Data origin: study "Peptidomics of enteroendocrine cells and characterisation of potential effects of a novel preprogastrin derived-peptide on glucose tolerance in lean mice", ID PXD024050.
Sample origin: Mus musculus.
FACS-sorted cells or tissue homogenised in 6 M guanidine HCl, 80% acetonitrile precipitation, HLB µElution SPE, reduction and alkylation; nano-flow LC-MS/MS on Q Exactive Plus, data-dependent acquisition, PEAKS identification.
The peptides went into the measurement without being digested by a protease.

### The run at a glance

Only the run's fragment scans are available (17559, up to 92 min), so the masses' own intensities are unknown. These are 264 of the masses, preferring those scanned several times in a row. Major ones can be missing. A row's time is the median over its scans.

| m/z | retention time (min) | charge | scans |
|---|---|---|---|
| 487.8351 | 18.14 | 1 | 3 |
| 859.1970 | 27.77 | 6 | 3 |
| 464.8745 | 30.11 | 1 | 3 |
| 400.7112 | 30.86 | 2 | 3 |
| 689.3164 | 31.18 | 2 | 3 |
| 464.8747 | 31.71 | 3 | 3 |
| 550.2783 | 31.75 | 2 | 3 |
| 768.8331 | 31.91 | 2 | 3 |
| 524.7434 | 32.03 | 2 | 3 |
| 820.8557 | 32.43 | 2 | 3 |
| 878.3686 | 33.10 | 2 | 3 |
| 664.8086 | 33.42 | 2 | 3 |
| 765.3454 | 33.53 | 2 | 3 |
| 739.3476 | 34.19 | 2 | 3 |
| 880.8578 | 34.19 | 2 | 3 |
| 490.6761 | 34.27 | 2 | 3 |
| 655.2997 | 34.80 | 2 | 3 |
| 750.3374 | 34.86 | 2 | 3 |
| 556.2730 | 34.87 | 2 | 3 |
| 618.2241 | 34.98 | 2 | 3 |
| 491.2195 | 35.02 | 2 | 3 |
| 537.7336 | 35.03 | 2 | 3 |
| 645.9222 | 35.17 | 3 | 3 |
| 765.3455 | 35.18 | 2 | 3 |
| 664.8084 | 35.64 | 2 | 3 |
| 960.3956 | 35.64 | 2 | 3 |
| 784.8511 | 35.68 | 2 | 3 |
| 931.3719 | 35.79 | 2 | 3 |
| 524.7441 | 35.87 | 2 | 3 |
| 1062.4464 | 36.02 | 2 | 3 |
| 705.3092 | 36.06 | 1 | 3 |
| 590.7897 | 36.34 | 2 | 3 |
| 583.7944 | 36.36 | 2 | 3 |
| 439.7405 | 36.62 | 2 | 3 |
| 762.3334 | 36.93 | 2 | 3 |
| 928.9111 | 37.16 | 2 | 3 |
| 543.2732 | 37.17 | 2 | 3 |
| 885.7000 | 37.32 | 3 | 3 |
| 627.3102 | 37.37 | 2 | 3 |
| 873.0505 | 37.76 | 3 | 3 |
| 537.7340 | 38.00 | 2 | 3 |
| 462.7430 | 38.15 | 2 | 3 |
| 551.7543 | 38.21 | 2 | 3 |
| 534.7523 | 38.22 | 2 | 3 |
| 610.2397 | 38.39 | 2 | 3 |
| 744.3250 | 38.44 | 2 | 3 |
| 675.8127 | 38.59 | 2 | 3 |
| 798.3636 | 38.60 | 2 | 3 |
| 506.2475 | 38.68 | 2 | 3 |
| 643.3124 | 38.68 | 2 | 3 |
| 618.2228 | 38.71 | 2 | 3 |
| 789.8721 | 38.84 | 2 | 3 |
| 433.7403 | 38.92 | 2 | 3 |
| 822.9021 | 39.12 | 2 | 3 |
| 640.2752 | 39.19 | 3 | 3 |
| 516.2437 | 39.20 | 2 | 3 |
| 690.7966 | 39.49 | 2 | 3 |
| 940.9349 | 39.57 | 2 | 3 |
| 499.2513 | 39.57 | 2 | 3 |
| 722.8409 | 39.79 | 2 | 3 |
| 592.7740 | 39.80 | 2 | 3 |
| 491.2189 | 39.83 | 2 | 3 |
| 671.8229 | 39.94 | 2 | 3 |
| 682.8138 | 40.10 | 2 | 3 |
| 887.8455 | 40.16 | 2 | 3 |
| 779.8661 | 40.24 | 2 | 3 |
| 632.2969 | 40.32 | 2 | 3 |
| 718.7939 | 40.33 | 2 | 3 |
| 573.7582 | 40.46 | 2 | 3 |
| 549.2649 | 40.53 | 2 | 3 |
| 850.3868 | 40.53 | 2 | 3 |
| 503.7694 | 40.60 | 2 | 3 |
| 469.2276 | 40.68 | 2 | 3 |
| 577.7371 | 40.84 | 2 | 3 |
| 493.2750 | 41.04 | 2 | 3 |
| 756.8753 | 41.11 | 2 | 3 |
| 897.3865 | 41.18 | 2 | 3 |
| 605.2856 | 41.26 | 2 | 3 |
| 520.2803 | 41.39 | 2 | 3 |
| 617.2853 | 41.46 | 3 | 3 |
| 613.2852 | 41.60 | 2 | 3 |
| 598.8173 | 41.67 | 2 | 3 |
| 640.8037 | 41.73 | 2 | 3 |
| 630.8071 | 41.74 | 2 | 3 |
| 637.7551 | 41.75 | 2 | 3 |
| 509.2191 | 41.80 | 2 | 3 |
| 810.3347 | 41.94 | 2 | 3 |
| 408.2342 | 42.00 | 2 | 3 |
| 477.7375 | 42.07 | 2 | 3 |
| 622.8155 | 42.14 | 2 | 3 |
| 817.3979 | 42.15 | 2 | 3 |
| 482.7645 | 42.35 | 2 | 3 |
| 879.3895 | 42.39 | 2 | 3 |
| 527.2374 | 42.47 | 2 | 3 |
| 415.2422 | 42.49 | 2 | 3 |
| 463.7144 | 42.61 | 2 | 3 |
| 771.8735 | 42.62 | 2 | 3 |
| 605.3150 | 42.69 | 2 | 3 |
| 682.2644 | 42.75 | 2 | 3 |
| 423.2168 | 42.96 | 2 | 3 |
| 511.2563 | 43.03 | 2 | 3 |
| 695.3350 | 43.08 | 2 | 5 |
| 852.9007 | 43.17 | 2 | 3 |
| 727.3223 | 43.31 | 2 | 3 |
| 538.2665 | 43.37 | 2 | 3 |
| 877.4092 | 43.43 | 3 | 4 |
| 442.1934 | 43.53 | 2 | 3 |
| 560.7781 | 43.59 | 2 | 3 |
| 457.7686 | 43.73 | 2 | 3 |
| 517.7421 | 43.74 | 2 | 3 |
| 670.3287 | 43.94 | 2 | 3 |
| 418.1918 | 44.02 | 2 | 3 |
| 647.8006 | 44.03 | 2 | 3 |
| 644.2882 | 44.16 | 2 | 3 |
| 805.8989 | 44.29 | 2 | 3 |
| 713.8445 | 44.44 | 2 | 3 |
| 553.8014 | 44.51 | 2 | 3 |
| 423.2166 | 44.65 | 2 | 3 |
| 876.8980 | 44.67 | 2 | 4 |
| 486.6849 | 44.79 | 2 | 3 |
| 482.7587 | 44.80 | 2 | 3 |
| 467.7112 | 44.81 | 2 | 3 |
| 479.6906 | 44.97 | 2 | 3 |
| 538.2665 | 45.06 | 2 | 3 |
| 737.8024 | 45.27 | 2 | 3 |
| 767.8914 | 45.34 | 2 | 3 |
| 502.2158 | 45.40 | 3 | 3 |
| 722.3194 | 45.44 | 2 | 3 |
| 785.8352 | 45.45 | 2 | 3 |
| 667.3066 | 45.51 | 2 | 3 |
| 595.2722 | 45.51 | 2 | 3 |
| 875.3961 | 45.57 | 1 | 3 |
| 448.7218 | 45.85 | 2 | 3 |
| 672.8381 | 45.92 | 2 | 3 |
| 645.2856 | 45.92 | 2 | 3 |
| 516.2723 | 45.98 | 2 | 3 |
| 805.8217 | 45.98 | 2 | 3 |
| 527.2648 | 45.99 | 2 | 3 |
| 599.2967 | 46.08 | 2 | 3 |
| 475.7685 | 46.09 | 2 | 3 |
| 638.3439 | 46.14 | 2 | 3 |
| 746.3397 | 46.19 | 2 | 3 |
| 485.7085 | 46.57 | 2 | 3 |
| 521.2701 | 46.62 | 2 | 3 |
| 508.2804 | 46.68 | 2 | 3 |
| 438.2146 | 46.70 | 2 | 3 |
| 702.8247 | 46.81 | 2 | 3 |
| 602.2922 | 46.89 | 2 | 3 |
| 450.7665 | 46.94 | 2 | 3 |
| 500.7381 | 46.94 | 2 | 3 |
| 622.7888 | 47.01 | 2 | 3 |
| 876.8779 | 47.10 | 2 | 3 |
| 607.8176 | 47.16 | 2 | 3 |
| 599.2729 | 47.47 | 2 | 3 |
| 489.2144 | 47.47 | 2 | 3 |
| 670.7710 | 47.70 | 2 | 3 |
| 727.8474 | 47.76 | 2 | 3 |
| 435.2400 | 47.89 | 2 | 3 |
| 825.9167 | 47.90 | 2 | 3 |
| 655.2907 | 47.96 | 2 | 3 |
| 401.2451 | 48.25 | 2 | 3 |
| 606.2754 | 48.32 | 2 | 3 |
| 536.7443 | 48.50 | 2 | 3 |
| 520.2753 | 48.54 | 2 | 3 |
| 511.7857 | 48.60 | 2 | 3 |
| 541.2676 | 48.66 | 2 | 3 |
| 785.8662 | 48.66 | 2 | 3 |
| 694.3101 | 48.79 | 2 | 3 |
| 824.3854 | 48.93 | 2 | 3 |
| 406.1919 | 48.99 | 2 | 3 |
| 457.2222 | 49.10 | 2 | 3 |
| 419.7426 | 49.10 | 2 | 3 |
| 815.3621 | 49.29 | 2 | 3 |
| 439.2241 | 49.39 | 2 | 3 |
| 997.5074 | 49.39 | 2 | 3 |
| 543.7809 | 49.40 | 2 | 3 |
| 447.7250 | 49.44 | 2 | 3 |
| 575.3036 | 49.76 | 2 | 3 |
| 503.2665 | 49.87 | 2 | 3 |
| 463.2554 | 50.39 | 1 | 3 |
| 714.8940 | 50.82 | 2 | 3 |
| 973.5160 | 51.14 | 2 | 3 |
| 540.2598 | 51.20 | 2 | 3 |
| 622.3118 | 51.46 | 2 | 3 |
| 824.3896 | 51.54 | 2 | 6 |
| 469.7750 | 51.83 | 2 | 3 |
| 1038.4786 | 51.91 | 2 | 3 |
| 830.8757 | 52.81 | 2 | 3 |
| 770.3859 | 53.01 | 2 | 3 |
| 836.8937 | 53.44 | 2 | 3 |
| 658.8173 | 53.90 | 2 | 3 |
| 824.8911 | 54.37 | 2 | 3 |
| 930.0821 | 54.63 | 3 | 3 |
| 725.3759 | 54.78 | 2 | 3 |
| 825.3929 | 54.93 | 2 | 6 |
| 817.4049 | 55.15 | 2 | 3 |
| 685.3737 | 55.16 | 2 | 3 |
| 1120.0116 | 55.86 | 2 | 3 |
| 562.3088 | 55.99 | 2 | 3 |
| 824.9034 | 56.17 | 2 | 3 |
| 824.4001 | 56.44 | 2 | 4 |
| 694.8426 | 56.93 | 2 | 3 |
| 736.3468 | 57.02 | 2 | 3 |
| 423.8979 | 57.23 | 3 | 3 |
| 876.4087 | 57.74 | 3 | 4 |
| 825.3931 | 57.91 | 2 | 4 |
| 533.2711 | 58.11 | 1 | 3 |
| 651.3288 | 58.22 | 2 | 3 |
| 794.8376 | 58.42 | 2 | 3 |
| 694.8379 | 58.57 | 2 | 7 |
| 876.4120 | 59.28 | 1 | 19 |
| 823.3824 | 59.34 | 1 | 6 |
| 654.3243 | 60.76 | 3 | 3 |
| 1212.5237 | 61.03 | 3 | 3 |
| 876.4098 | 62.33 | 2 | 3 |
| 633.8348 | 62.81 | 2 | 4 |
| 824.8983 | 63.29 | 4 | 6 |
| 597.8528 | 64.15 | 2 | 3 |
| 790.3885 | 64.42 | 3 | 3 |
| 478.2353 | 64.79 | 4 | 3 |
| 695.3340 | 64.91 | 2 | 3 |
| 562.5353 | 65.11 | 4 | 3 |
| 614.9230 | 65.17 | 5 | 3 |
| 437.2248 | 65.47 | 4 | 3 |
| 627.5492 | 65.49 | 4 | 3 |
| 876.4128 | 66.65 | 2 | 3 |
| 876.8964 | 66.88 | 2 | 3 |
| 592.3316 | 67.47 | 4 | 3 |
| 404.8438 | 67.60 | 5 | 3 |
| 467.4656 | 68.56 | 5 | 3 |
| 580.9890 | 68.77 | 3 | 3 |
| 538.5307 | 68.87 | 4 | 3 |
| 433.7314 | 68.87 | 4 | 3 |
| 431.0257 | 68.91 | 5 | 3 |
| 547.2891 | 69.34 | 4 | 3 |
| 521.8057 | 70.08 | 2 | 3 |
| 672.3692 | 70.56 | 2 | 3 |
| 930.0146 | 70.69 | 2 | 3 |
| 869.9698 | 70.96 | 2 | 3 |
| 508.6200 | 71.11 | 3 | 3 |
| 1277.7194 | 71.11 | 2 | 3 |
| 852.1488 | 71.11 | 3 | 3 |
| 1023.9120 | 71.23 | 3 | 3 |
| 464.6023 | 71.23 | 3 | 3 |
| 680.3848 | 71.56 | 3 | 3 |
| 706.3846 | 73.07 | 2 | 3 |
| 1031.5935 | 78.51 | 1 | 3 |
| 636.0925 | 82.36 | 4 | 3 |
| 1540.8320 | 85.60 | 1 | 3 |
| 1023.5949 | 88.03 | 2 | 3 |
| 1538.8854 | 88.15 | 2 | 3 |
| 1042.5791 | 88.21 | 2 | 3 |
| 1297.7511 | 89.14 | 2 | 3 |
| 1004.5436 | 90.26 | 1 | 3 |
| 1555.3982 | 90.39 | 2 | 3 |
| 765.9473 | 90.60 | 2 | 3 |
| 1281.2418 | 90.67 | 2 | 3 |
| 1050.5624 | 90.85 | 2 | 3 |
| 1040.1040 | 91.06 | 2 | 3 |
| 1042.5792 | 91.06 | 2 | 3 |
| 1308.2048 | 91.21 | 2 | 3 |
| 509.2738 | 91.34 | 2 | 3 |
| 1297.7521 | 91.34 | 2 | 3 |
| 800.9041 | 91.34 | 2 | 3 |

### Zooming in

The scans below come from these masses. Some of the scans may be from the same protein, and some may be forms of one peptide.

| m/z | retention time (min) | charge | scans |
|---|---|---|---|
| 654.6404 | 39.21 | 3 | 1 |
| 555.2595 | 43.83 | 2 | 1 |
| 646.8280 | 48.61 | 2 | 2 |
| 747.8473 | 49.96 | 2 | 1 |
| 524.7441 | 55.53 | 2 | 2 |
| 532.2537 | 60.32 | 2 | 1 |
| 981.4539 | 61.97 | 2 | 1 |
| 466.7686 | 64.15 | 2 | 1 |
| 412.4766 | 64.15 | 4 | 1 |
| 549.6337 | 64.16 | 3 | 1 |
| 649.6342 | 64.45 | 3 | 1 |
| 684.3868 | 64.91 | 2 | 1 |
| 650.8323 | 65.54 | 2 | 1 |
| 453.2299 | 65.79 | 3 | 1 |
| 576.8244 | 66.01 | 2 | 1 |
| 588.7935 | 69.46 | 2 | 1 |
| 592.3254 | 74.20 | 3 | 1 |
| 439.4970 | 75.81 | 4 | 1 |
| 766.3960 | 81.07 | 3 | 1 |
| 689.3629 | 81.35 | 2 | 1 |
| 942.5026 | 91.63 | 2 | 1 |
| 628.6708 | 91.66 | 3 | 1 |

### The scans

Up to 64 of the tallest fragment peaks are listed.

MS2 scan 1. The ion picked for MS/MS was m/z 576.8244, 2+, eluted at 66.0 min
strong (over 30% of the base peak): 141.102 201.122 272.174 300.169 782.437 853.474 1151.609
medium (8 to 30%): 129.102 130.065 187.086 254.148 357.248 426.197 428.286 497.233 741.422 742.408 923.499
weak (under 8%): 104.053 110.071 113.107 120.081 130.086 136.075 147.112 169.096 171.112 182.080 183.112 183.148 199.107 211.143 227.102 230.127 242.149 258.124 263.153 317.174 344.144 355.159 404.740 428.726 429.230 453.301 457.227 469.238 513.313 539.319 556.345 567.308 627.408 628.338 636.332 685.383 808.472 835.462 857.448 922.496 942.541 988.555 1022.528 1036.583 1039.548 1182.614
Matches: {"LWAPEQAPLK": 0.99}
Protein: Destrin (Dstn, Q9R0P5)
Fragment matches: 782.437 = y7; 853.474 = y8; 300.169 = b2; 141.102 = internal-AP-CO; 272.174 = a2; 357.248 = y3; 129.102 = y1-H2O; 426.197 = internal-APEQ; 428.286 = y4; 355.159 = internal-PEQ; 556.345 = y5; 685.383 = y6; 147.112 = y1; 539.319 = y5-NH3; 227.102 = internal-PE; 183.148 = internal-PL-CO; 1039.548 = y9; 211.143 = internal-PL; 230.127 = internal-WA-CO; 636.332 = internal-PEQAPL; 199.107 = internal-PE-CO; 169.096 = internal-AP; 258.124 = internal-WA; 835.462 = y8-H2O; 130.086 = y1-NH3; 1022.528 = y9-NH3

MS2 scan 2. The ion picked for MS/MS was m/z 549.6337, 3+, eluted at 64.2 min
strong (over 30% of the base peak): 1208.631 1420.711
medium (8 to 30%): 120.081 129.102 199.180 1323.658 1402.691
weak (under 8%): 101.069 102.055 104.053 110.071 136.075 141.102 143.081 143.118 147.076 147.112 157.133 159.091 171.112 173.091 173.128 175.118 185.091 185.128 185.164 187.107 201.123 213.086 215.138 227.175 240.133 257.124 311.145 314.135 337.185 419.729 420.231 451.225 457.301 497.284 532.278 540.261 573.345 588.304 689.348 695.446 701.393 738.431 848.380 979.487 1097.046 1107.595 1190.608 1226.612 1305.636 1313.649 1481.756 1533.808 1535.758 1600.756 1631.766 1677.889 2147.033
Matches: {"LLPDTKAYGDRIER": 0.99}
Protein: Endoplasmin (Hsp90b1, P08113)
Fragment matches: 1420.711 = y12; 1208.631 = y10; 1323.658 = y11; 199.180 = a2; 1402.691 = y12-H2O; 979.487 = y8; 175.118 = y1; 136.075 = imm. Y; 213.086 = internal-PD; 1107.595 = y9; 573.345 = y4; 227.175 = b2; 102.055 = imm. E; 185.091 = internal-PD-CO; 1533.808 = y13; 314.135 = internal-PDT

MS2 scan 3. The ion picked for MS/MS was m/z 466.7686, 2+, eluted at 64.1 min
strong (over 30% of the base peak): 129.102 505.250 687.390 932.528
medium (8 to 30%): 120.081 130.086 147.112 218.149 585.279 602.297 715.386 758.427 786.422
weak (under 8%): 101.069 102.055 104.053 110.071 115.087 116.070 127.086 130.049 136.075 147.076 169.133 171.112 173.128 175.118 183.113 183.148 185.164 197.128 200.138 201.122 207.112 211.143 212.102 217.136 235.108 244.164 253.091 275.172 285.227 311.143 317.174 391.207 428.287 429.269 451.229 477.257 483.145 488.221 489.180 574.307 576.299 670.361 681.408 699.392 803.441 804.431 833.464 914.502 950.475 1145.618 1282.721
Matches: {"SFRNPLAK": 0.95}
Protein: Alpha-enolase (Eno1, P17182)
Fragment matches: 932.528 = precursor; 687.390 = a6; 129.102 = y1-H2O; 505.250 = b4; 715.386 = b6; 786.422 = b7; 147.112 = y1; 602.297 = b5; 758.427 = a7; 130.086 = y1-NH3; 218.149 = y2; 585.279 = b5-NH3; 120.081 = imm. F; 207.112 = a2; 574.307 = a5; 200.138 = y2-H2O; 391.207 = b3; 201.122 = y2-NH3; 488.221 = b4-NH3; 477.257 = a4; 428.287 = y4; 183.148 = internal-PL-CO; 681.408 = y6-NH3; 212.102 = internal-NP; 211.143 = internal-PL; 235.108 = b2

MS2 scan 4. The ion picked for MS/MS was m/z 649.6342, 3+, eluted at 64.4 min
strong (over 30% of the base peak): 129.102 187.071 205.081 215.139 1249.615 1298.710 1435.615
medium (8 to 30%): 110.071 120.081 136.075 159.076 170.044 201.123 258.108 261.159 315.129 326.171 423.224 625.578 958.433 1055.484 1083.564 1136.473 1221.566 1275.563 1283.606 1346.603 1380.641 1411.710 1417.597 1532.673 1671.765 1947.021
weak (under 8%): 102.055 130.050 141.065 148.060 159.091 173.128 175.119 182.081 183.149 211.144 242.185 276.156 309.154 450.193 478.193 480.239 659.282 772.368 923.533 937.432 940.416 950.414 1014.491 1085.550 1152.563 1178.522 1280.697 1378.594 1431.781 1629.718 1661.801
Matches: {"DAAGYPHATHDLEGPPLDA": 0.99}
Protein: Poly(rC)-binding protein 1 (Pcbp1, P60335)
Fragment matches: 1435.615 = b14; 187.071 = b2; 205.081 = y2; 1532.673 = b15; 159.076 = a2; 1136.473 = b11; 1417.597 = b14-H2O; 136.075 = imm. Y; 423.224 = internal-PPLD; 326.171 = internal-PLD; 315.129 = b4; 110.071 = imm. H; 258.108 = b3; 1671.765 = y16-H2O; 1629.718 = b16; 102.055 = imm. E; 478.193 = b5; 1378.594 = b13

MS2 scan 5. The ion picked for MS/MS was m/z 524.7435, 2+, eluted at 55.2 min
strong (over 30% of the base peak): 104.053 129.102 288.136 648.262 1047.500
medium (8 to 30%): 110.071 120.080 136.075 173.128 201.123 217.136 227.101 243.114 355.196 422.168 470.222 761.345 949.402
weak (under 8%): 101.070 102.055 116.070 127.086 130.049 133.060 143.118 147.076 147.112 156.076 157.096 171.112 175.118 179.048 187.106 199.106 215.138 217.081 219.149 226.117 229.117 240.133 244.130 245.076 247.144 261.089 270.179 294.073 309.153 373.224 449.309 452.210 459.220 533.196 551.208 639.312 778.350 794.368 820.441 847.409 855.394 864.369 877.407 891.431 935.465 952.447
Matches: {"VGMLPEKDC(+57.02)": 0.99}
Protein: Destrin (Dstn, Q9R0P5)
Fragment matches: 648.262 = y5; 104.053 = imm. M; 129.102 = a2; 288.136 = b3; 422.168 = y3; 470.222 = internal-PEKD; 355.196 = internal-PEK; 761.345 = y6; 227.101 = internal-PE; 949.402 = y8; 157.096 = b2; 179.048 = y1; 244.130 = internal-KD; 551.208 = y4; 199.106 = internal-PE-CO; 294.073 = y2; 102.055 = imm. E; 533.196 = y4-H2O

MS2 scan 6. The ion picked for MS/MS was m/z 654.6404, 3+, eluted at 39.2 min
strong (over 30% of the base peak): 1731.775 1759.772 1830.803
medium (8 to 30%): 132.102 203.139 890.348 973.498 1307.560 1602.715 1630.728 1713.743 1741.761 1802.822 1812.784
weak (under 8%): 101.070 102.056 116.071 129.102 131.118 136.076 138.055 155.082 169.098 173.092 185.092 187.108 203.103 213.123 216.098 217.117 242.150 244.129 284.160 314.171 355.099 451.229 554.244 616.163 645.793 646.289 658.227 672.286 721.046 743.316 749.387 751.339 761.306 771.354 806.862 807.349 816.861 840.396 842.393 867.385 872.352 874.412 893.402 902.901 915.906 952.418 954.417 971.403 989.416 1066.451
Matches: {"EGSRTDDEVVQREEEAI": 0.99}
Protein: Endoplasmin (Hsp90b1, P08113)
Fragment matches: 1759.772 = b15; 1830.803 = b16; 1731.775 = a15; 1630.728 = b14; 132.102 = y1; 1741.761 = b15-H2O; 1802.822 = a16; 890.348 = b8; 1812.784 = b16-H2O; 203.139 = y2; 973.498 = y8; 989.416 = b9; 761.306 = b7; 102.056 = a1; 915.906 = b16^2+; 807.349 = b14-NH3^2+; 101.070 = imm. Q; 806.862 = b14-H2O^2+; 971.403 = b9-H2O; 314.171 = y3-H2O

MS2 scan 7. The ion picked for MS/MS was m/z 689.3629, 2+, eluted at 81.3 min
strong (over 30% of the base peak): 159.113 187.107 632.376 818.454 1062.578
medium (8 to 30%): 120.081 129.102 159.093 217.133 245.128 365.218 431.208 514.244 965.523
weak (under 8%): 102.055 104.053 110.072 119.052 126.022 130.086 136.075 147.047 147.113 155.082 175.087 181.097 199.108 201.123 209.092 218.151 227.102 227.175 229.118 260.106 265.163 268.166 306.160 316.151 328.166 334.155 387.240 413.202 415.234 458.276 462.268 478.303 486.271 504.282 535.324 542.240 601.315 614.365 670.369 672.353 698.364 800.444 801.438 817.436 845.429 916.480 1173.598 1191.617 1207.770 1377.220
Matches: {"SVEPFWPGLFAK": 0.99}
Protein: Large ribosomal subunit protein P1 (Rplp1, P47955)
Fragment matches: 632.376 = y6; 1062.578 = y9; 159.113 = a2; 187.107 = b2; 818.454 = y7; 245.128 = internal-PF; 217.133 = internal-PF-CO; 159.093 = imm. W; 965.523 = y8; 120.081 = imm. F; 129.102 = y1-H2O; 365.218 = y3; 431.208 = internal-PFW; 486.271 = internal-PGLFA; 268.166 = internal-PGL; 306.160 = internal-FW-CO; 535.324 = y5; 102.055 = imm. E; 316.151 = b3; 334.155 = internal-FW; 415.234 = internal-PGLF; 1191.617 = y10; 698.364 = internal-PFWPGL; 801.438 = y7-NH3; 1173.598 = y10-H2O; 147.113 = y1; 218.151 = y2; 209.092 = internal-EP-H2O; 478.303 = y4; 155.082 = internal-PG; 227.102 = internal-EP; 413.202 = b4; 130.086 = y1-NH3; 199.108 = internal-EP-CO; 201.123 = y2-NH3; 229.118 = internal-VE

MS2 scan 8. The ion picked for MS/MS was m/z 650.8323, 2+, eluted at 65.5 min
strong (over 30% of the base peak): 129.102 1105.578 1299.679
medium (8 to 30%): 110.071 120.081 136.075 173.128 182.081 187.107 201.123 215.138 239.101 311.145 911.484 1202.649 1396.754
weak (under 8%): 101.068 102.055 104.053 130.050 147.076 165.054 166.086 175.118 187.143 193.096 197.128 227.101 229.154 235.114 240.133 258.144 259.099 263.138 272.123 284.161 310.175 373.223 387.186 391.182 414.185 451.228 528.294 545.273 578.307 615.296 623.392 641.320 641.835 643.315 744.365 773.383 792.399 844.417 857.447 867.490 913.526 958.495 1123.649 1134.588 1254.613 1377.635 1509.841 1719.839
Matches: {"DVGATITDPFKH": 0.90}
Protein: Destrin (Dstn, Q9R0P5)
Fragment matches: 120.081 = imm. F; 110.071 = imm. H; 187.107 = a2; 528.294 = y4; 272.123 = b3; 643.315 = y5; 744.365 = y6; 958.495 = y8; 857.447 = y7

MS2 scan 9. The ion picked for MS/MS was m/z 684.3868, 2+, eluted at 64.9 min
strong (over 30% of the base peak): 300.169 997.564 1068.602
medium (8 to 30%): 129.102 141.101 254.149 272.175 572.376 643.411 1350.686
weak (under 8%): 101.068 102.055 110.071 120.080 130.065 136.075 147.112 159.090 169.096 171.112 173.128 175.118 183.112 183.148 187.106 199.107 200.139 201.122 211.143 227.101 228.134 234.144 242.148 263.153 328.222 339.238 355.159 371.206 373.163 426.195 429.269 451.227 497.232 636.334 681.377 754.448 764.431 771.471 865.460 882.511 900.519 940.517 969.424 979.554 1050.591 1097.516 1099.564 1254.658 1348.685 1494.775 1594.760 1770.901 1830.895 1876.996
Against scan 1, the neutral mass is about 215.12 Da heavier. Shared peaks include that scan's b2 and y1. Shifted by that mass: that scan's y3 to 572.376 (y5 here), y4 to 643.411 (y6 here), y5 to 771.471 (y7 here), y6 to 900.519 (y8 here), y7 to 997.564 (y9 here).
Matches: {"LWAPEQAPLKSK": 0.99}
Protein: Destrin (Dstn, Q9R0P5)
Fragment matches: 997.564 = y9; 1068.602 = y10; 300.169 = b2; 129.102 = y1-H2O; 141.101 = internal-AP-CO; 572.376 = y5; 272.175 = a2; 643.411 = y6; 355.159 = internal-PEQ; 371.206 = b3; 900.519 = y8; 227.101 = internal-PE; 234.144 = y2; 979.554 = y9-H2O; 339.238 = internal-PLK; 771.471 = y7; 211.143 = internal-PL; 426.195 = internal-APEQ; 754.448 = y7-NH3; 169.096 = internal-AP; 183.148 = internal-PL-CO; 199.107 = internal-PE-CO; 1050.591 = y10-H2O; 102.055 = imm. E; 159.090 = imm. W; 147.112 = y1; 636.334 = internal-PEQAPL

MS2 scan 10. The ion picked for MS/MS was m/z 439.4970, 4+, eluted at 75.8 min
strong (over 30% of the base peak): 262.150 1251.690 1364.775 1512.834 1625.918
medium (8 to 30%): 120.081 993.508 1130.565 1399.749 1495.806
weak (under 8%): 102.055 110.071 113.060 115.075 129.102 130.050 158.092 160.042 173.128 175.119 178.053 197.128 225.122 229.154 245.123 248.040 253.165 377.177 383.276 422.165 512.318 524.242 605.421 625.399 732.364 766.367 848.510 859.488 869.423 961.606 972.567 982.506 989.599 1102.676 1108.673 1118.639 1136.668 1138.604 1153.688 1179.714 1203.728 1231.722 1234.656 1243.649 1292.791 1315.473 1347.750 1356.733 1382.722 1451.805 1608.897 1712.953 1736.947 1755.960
Matches: {"(+42.01)-SILRIHAREIFDSR": 0.99}
Protein: Alpha-enolase (Eno1, P17182)
Fragment matches: 1512.834 = y12; 1625.918 = y13; 262.150 = y2; 1495.806 = y12-NH3; 120.081 = imm. F; 1399.749 = y11; 1130.565 = y9; 993.508 = y8; 110.071 = imm. H; 1118.639 = b9; 1243.649 = y10; 989.599 = b8; 130.050 = b1; 972.567 = b8-NH3; 1608.897 = y13-NH3; 377.177 = y3; 102.055 = a1; 512.318 = b4; 175.119 = y1; 961.606 = a8; 1382.722 = y11-NH3; 225.122 = b2-H2O; 383.276 = internal-ILR; 1231.722 = b10; 524.242 = y4; 245.123 = y2-NH3; 766.367 = y6; 158.092 = y1-NH3; 1203.728 = a10; 625.399 = b5

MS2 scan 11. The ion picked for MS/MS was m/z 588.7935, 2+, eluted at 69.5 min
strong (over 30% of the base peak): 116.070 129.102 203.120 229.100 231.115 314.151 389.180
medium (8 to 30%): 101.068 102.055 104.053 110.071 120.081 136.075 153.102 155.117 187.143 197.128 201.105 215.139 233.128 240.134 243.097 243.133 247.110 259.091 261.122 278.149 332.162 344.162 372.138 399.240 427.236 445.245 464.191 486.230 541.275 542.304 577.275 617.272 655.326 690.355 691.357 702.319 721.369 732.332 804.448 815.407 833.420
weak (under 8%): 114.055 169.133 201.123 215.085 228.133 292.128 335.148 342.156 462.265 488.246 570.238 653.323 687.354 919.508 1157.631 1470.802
Matches: {"VMTIPYQPMP": 0.99}
Protein: Poly(rC)-binding protein 1 (Pcbp1, P60335)
Fragment matches: 389.180 = internal-PYQ; 116.070 = y1; 314.151 = b3-H2O; 229.100 = y2-H2O; 203.120 = a2; 231.115 = b2; 332.162 = b3; 815.407 = b7-H2O; 344.162 = y3; 427.236 = b4-H2O; 136.075 = imm. Y; 617.272 = internal-PYQPM; 486.230 = internal-PYQP; 247.110 = y2; 833.420 = b7; 104.053 = imm. M; 732.332 = y6; 445.245 = b4; 687.354 = b6-H2O

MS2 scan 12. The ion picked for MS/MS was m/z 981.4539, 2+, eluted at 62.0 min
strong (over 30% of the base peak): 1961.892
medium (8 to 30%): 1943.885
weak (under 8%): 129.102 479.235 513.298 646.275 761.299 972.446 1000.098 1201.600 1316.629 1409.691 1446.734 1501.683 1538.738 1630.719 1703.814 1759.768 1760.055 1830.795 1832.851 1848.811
The same neutral mass as scan 6, at another charge, but 23 min later. Shared peaks include that scan's b7, b14, b15 and b16.
Matches: {"EGSRTDDEVVQREEEAI": 0.90}
Protein: Endoplasmin (Hsp90b1, P08113)
Fragment matches: 1961.892 = precursor; 1832.851 = y16; 1201.600 = y10; 761.299 = b7; 646.275 = b6; 1759.768 = b15; 1316.629 = y11; 1830.795 = b16; 1630.719 = b14; 972.446 = precursor-H2O^2+; 1501.683 = b13

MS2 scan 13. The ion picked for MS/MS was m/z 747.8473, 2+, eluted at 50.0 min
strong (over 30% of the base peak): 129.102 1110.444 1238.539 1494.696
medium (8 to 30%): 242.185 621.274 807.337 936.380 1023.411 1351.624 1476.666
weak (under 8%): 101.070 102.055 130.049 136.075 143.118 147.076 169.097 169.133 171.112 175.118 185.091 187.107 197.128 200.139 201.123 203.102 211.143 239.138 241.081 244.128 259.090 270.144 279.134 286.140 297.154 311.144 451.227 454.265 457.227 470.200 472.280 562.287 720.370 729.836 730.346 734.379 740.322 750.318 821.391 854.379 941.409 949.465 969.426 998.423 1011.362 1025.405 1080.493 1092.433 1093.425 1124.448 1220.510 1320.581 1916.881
Matches: {"(+42.01)-TLKSSEGEGGNSMR": 0.99}
Protein: 55 kDa erythrocyte membrane protein (Mpp1, P70290)
Fragment matches: 1110.444 = y11; 1238.539 = y12; 1023.411 = y10; 807.337 = y8; 621.274 = y6; 1351.624 = y13; 242.185 = internal-LK; 936.380 = y9; 239.138 = b2-H2O; 175.118 = y1; 472.280 = b4; 454.265 = b4-H2O; 1093.425 = y11-NH3; 1092.433 = y11-H2O; 1320.581 = b13; 750.318 = y7; 102.055 = imm. E

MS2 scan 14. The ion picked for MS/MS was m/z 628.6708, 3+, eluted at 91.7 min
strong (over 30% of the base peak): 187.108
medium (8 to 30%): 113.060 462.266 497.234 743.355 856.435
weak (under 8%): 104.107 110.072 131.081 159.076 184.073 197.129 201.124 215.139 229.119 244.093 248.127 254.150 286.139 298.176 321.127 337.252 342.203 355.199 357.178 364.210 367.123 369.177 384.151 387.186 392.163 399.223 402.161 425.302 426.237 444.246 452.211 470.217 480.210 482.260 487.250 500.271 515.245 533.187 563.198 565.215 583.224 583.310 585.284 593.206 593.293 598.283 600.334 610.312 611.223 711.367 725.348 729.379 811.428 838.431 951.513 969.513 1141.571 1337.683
Matches: {"SAGGELLDLLGDITLTGAPA": 0.90}
Protein: AP-1 complex subunit gamma-1 (Ap1g1, P22892)
Fragment matches: 187.108 = y2; 743.355 = b8; 497.234 = b6-H2O; 856.435 = b9; 384.151 = b5-H2O; 159.076 = b2; 402.161 = b5; 515.245 = b6; 610.312 = b7-H2O; 131.081 = a2; 725.348 = b8-H2O; 1141.571 = b12; 838.431 = b9-H2O; 342.203 = internal-LLD; 215.139 = internal-IT; 286.139 = internal-LGD; 357.178 = internal-GGEL; 229.119 = internal-LD; 244.093 = internal-GGE; 197.129 = internal-IT-H2O; 201.124 = internal-LD-CO; 399.223 = internal-DLLG; 487.250 = a6; 387.186 = internal-GDIT; 951.513 = b10-H2O; 1337.683 = b14-H2O

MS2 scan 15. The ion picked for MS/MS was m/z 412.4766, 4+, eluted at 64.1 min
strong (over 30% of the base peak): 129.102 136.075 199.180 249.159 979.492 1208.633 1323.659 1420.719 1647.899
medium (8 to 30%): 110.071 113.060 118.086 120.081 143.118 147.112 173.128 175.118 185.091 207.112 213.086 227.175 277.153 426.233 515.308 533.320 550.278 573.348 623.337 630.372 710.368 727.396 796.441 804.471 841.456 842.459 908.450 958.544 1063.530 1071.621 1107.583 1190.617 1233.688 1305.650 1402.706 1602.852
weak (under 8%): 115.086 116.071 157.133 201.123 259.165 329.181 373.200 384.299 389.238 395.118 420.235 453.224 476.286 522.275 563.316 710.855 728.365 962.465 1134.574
Same neutral mass as scan 2, in a different charge state and at about the same time. Recurring here: that scan's b2, y1, y4, y8, y9, y10, y11 and y12.
Matches: {"LLPDTKAYGDRIER": 0.99}
Protein: Endoplasmin (Hsp90b1, P08113)
Fragment matches: 1208.633 = y10; 1323.659 = y11; 1420.719 = y12; 136.075 = imm. Y; 979.492 = y8; 199.180 = a2; 1107.583 = y9; 1402.706 = y12-H2O; 175.118 = y1; 213.086 = internal-PD; 908.450 = y7; 1305.650 = y11-H2O; 573.348 = y4; 1190.617 = y10-H2O; 185.091 = internal-PD-CO; 227.175 = b2; 373.200 = y6^2+; 728.365 = y6-NH3; 962.465 = y8-NH3; 710.855 = y12^2+

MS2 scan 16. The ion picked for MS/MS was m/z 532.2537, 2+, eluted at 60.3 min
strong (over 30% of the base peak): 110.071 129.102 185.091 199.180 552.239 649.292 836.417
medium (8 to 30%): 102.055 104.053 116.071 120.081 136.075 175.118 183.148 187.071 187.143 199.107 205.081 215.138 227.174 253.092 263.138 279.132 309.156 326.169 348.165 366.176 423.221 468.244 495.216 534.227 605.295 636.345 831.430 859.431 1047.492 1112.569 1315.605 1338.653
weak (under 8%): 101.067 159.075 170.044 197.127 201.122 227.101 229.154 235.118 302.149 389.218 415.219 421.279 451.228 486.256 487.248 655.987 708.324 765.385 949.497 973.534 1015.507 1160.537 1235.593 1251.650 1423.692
Against scan 4, this peptide measures about 883.39 Da lighter. The peaks in common include that scan's y2. Shifted by that mass: scan 4's b11 to 253.092 (b2 here), b13 to 495.216 (b4 here), b14 to 552.239 (b5 here), b15 to 649.292 (b6 here).
Matches: {"HDLEGPPLDA": 0.99}
Protein: Poly(rC)-binding protein 1 (Pcbp1, P60335)
Fragment matches: 552.239 = b5; 649.292 = b6; 110.071 = imm. H; 205.081 = y2; 326.169 = internal-PLD; 859.431 = b8; 534.227 = b5-H2O; 831.430 = a8; 253.092 = b2; 187.071 = y2-H2O; 495.216 = b4; 423.221 = internal-PPLD; 102.055 = imm. E; 348.165 = b3-H2O; 366.176 = b3; 415.219 = y4

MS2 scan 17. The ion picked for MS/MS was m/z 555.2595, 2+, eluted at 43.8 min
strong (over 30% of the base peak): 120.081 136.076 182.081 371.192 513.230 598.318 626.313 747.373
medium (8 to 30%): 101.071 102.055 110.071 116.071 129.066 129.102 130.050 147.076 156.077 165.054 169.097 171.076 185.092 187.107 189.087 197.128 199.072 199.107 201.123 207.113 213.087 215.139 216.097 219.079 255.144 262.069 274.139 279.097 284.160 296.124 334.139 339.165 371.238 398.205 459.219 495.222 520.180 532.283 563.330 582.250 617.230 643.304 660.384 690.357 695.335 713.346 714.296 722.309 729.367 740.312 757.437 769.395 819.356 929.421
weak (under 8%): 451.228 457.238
Matches: {"(-17.03)-QTGKDISTNY": 0.99}
Protein: Endoplasmin (Hsp90b1, P08113)
Fragment matches: 136.076 = imm. Y; 513.230 = b5; 626.313 = b6; 182.081 = y1; 598.318 = a6; 495.222 = b5-H2O; 279.097 = y2-NH3; 296.124 = y2; 185.092 = a2; 695.335 = b7-H2O; 101.071 = imm. Q; 713.346 = b7; 398.205 = b4; 213.087 = b2

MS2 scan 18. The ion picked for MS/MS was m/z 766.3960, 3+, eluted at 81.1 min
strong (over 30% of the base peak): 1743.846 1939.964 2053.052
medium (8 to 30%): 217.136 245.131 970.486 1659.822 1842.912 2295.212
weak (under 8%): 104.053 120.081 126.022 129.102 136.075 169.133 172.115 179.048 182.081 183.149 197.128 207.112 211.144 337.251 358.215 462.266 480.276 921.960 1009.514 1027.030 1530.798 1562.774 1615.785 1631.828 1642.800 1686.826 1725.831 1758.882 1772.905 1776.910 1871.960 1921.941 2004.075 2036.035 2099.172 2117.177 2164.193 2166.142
Matches: {"MILPVGASSFREAMRIGAEVY": 0.90}
Protein: Alpha-enolase (Eno1, P17182)
Fragment matches: 1939.964 = y18; 2053.052 = y19; 1743.846 = y16; 217.136 = a2; 245.131 = b2; 1842.912 = y17; 970.486 = y18^2+; 169.133 = internal-PV-CO; 1921.941 = y18-H2O; 2166.142 = y20; 1615.785 = y14; 358.215 = b3; 197.128 = internal-PV; 1686.826 = y15; 104.053 = imm. M; 182.081 = y1; 136.075 = imm. Y; 120.081 = imm. F; 211.144 = internal-LP; 1027.030 = y19^2+; 183.149 = internal-LP-CO; 2036.035 = y19-NH3; 1725.831 = y16-H2O; 1009.514 = y9; 921.960 = y17^2+

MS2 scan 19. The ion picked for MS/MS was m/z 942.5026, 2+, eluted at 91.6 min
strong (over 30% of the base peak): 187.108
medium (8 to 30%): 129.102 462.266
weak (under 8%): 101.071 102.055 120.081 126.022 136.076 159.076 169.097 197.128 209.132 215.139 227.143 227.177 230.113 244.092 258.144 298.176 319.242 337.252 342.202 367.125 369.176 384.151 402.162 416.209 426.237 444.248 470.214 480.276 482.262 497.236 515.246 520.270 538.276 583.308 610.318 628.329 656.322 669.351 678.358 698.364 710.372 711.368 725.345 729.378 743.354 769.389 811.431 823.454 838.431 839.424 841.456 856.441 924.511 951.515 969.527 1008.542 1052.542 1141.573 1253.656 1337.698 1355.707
The same neutral mass as scan 14, at another charge and at about the same time. The peaks in common include that scan's b2, b5, b6, b8, b9, b12 and y2.
Matches: {"SAGGELLDLLGDITLTGAPA": 0.99}
Protein: AP-1 complex subunit gamma-1 (Ap1g1, P22892)
Fragment matches: 187.108 = y2; 856.441 = b9; 743.354 = b8; 969.527 = b10; 628.329 = b7; 1337.698 = b14-H2O; 497.236 = b6-H2O; 725.345 = b8-H2O; 1141.573 = b12; 610.318 = b7-H2O; 838.431 = b9-H2O; 951.515 = b10-H2O; 515.246 = b6; 384.151 = b5-H2O; 258.144 = y3; 402.162 = b5; 159.076 = b2; 215.139 = internal-IT; 342.202 = internal-LLD; 102.055 = imm. E; 1355.707 = b14; 197.128 = internal-IT-H2O; 416.209 = y5; 230.113 = internal-TGA; 1008.542 = b11-H2O; 169.097 = y2-H2O; 244.092 = internal-GGE; 227.177 = internal-LL

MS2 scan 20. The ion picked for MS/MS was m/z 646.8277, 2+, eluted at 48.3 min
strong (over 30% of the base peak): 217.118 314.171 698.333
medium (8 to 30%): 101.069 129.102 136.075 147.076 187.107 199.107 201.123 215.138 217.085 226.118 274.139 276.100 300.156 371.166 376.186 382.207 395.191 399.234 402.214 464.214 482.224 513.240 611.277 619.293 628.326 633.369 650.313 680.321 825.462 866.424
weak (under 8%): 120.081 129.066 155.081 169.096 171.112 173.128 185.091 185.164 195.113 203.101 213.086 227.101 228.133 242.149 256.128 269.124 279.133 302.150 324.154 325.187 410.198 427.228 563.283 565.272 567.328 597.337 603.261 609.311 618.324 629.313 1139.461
Matches: {"AGQGIPAPPEASPT": 0.90}
Protein: UV excision repair protein RAD23 homolog A (Rad23a, P54726)
Fragment matches: 698.333 = y7; 217.118 = y2; 482.224 = internal-PPEAS; 399.234 = a5; 866.424 = y9; 395.191 = internal-APPE; 199.107 = y2-H2O; 101.069 = a2; 680.321 = y7-H2O; 410.198 = b5-NH3; 427.228 = b5; 256.128 = internal-ASP; 324.154 = internal-PPE; 129.066 = b2; 563.283 = internal-PAPPEA

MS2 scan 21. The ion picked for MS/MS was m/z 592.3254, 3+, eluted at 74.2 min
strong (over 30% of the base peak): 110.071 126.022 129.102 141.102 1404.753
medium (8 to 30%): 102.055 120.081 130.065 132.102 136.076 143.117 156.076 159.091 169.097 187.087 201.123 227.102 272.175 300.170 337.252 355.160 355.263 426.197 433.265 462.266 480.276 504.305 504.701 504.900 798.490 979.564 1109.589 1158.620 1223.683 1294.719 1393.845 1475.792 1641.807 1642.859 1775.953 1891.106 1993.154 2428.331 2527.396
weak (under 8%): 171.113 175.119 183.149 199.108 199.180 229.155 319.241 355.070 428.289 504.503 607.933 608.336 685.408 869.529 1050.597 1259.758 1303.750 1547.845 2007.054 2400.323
Relative to scan 9, this peptide measures about 407.20 Da heavier. Shared peaks include that scan's b2. Moved by the same mass: that scan's y5 to 979.564 (y8 here), y6 to 1050.597 (y9 here), y9 to 1404.753 (y12 here), y10 to 1475.792 (y13 here).
Matches: {"LWAPEQAPLKSKMIY": 0.90}
Protein: Destrin (Dstn, Q9R0P5)
Fragment matches: 1404.753 = y12; 1475.792 = y13; 300.170 = b2; 272.175 = a2; 979.564 = y8; 136.076 = imm. Y; 159.091 = imm. W; 102.055 = imm. E; 1050.597 = y9

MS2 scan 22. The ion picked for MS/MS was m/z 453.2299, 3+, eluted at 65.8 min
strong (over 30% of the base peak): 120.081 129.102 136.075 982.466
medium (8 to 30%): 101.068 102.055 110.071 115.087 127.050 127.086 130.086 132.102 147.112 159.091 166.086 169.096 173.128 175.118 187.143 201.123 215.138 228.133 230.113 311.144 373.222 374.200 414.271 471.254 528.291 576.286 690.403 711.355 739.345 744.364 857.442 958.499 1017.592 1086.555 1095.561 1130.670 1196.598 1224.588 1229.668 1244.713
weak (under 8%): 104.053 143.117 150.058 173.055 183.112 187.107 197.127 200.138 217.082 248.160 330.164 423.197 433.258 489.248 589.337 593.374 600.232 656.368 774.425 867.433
Against scan 8, the neutral mass is about 57.02 Da heavier. Recurring here: that scan's y4, y6, y7 and y8.
Matches: {"GDVGATITDPFKH": 0.99}
Protein: Destrin (Dstn, Q9R0P5)
Fragment matches: 120.081 = imm. F; 110.071 = imm. H; 528.291 = y4; 744.364 = y6; 1086.555 = y10; 857.442 = y7; 958.499 = y8; 173.055 = b2

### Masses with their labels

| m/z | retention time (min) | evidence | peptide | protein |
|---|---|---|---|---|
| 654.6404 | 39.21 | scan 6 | EGSRTDDEVVQREEEAI | Hsp90b1 |
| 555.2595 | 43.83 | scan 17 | (-17.03)-QTGKDISTNY | Hsp90b1 |
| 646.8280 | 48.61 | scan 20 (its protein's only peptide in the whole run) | AGQGIPAPPEASPT | Rad23a (rests on one peptide) |
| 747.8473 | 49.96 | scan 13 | (+42.01)-TLKSSEGEGGNSMR | Mpp1 |
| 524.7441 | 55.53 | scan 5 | VGMLPEKDC(+57.02) | Dstn |
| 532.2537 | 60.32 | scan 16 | HDLEGPPLDA | Pcbp1 |
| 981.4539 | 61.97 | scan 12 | EGSRTDDEVVQREEEAI | Hsp90b1 |
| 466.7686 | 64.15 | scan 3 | SFRNPLAK | Eno1 |
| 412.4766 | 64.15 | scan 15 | LLPDTKAYGDRIER | Hsp90b1 |
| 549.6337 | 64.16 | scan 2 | LLPDTKAYGDRIER | Hsp90b1 |
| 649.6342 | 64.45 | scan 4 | DAAGYPHATHDLEGPPLDA | Pcbp1 |
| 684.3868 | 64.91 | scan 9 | LWAPEQAPLKSK | Dstn |
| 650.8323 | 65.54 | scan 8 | DVGATITDPFKH | Dstn |
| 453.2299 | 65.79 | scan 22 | GDVGATITDPFKH | Dstn |
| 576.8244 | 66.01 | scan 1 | LWAPEQAPLK | Dstn |
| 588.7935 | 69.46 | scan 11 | VMTIPYQPMP | Pcbp1 |
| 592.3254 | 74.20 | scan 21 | LWAPEQAPLKSKMIY | Dstn |
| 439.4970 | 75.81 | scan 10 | (+42.01)-SILRIHAREIFDSR | Eno1 |
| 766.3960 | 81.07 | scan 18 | MILPVGASSFREAMRIGAEVY | Eno1 |
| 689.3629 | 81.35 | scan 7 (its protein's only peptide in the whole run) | SVEPFWPGLFAK | Rplp1 (rests on one peptide) |
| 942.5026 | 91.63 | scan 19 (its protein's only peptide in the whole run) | SAGGELLDLLGDITLTGAPA | Ap1g1 (rests on one peptide) |
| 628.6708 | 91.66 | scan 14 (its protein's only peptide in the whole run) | SAGGELLDLLGDITLTGAPA | Ap1g1 (rests on one peptide) |

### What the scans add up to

- Scans 1, 5, 8, 9, 21 and 22: 6 peptides of Destrin (Dstn, Q9R0P5). These scans cover residues 58-70, 72-80 and 103-117 of its 165 residues.
- Scans 2, 6, 12, 15 and 17: 3 peptides of Endoplasmin (Hsp90b1, P08113). These scans cover residues 40-56, 668-677 and 728-741 of its 802 residues.
- Scans 3, 10 and 18: 3 peptides of Alpha-enolase (Eno1, P17182). These scans cover residues 2-15, 169-189 and 427-434 of its 434 residues.
- Scans 4, 11 and 16: 3 peptides of Poly(rC)-binding protein 1 (Pcbp1, P60335). These scans cover residues 178-187 and 203-221 of its 356 residues.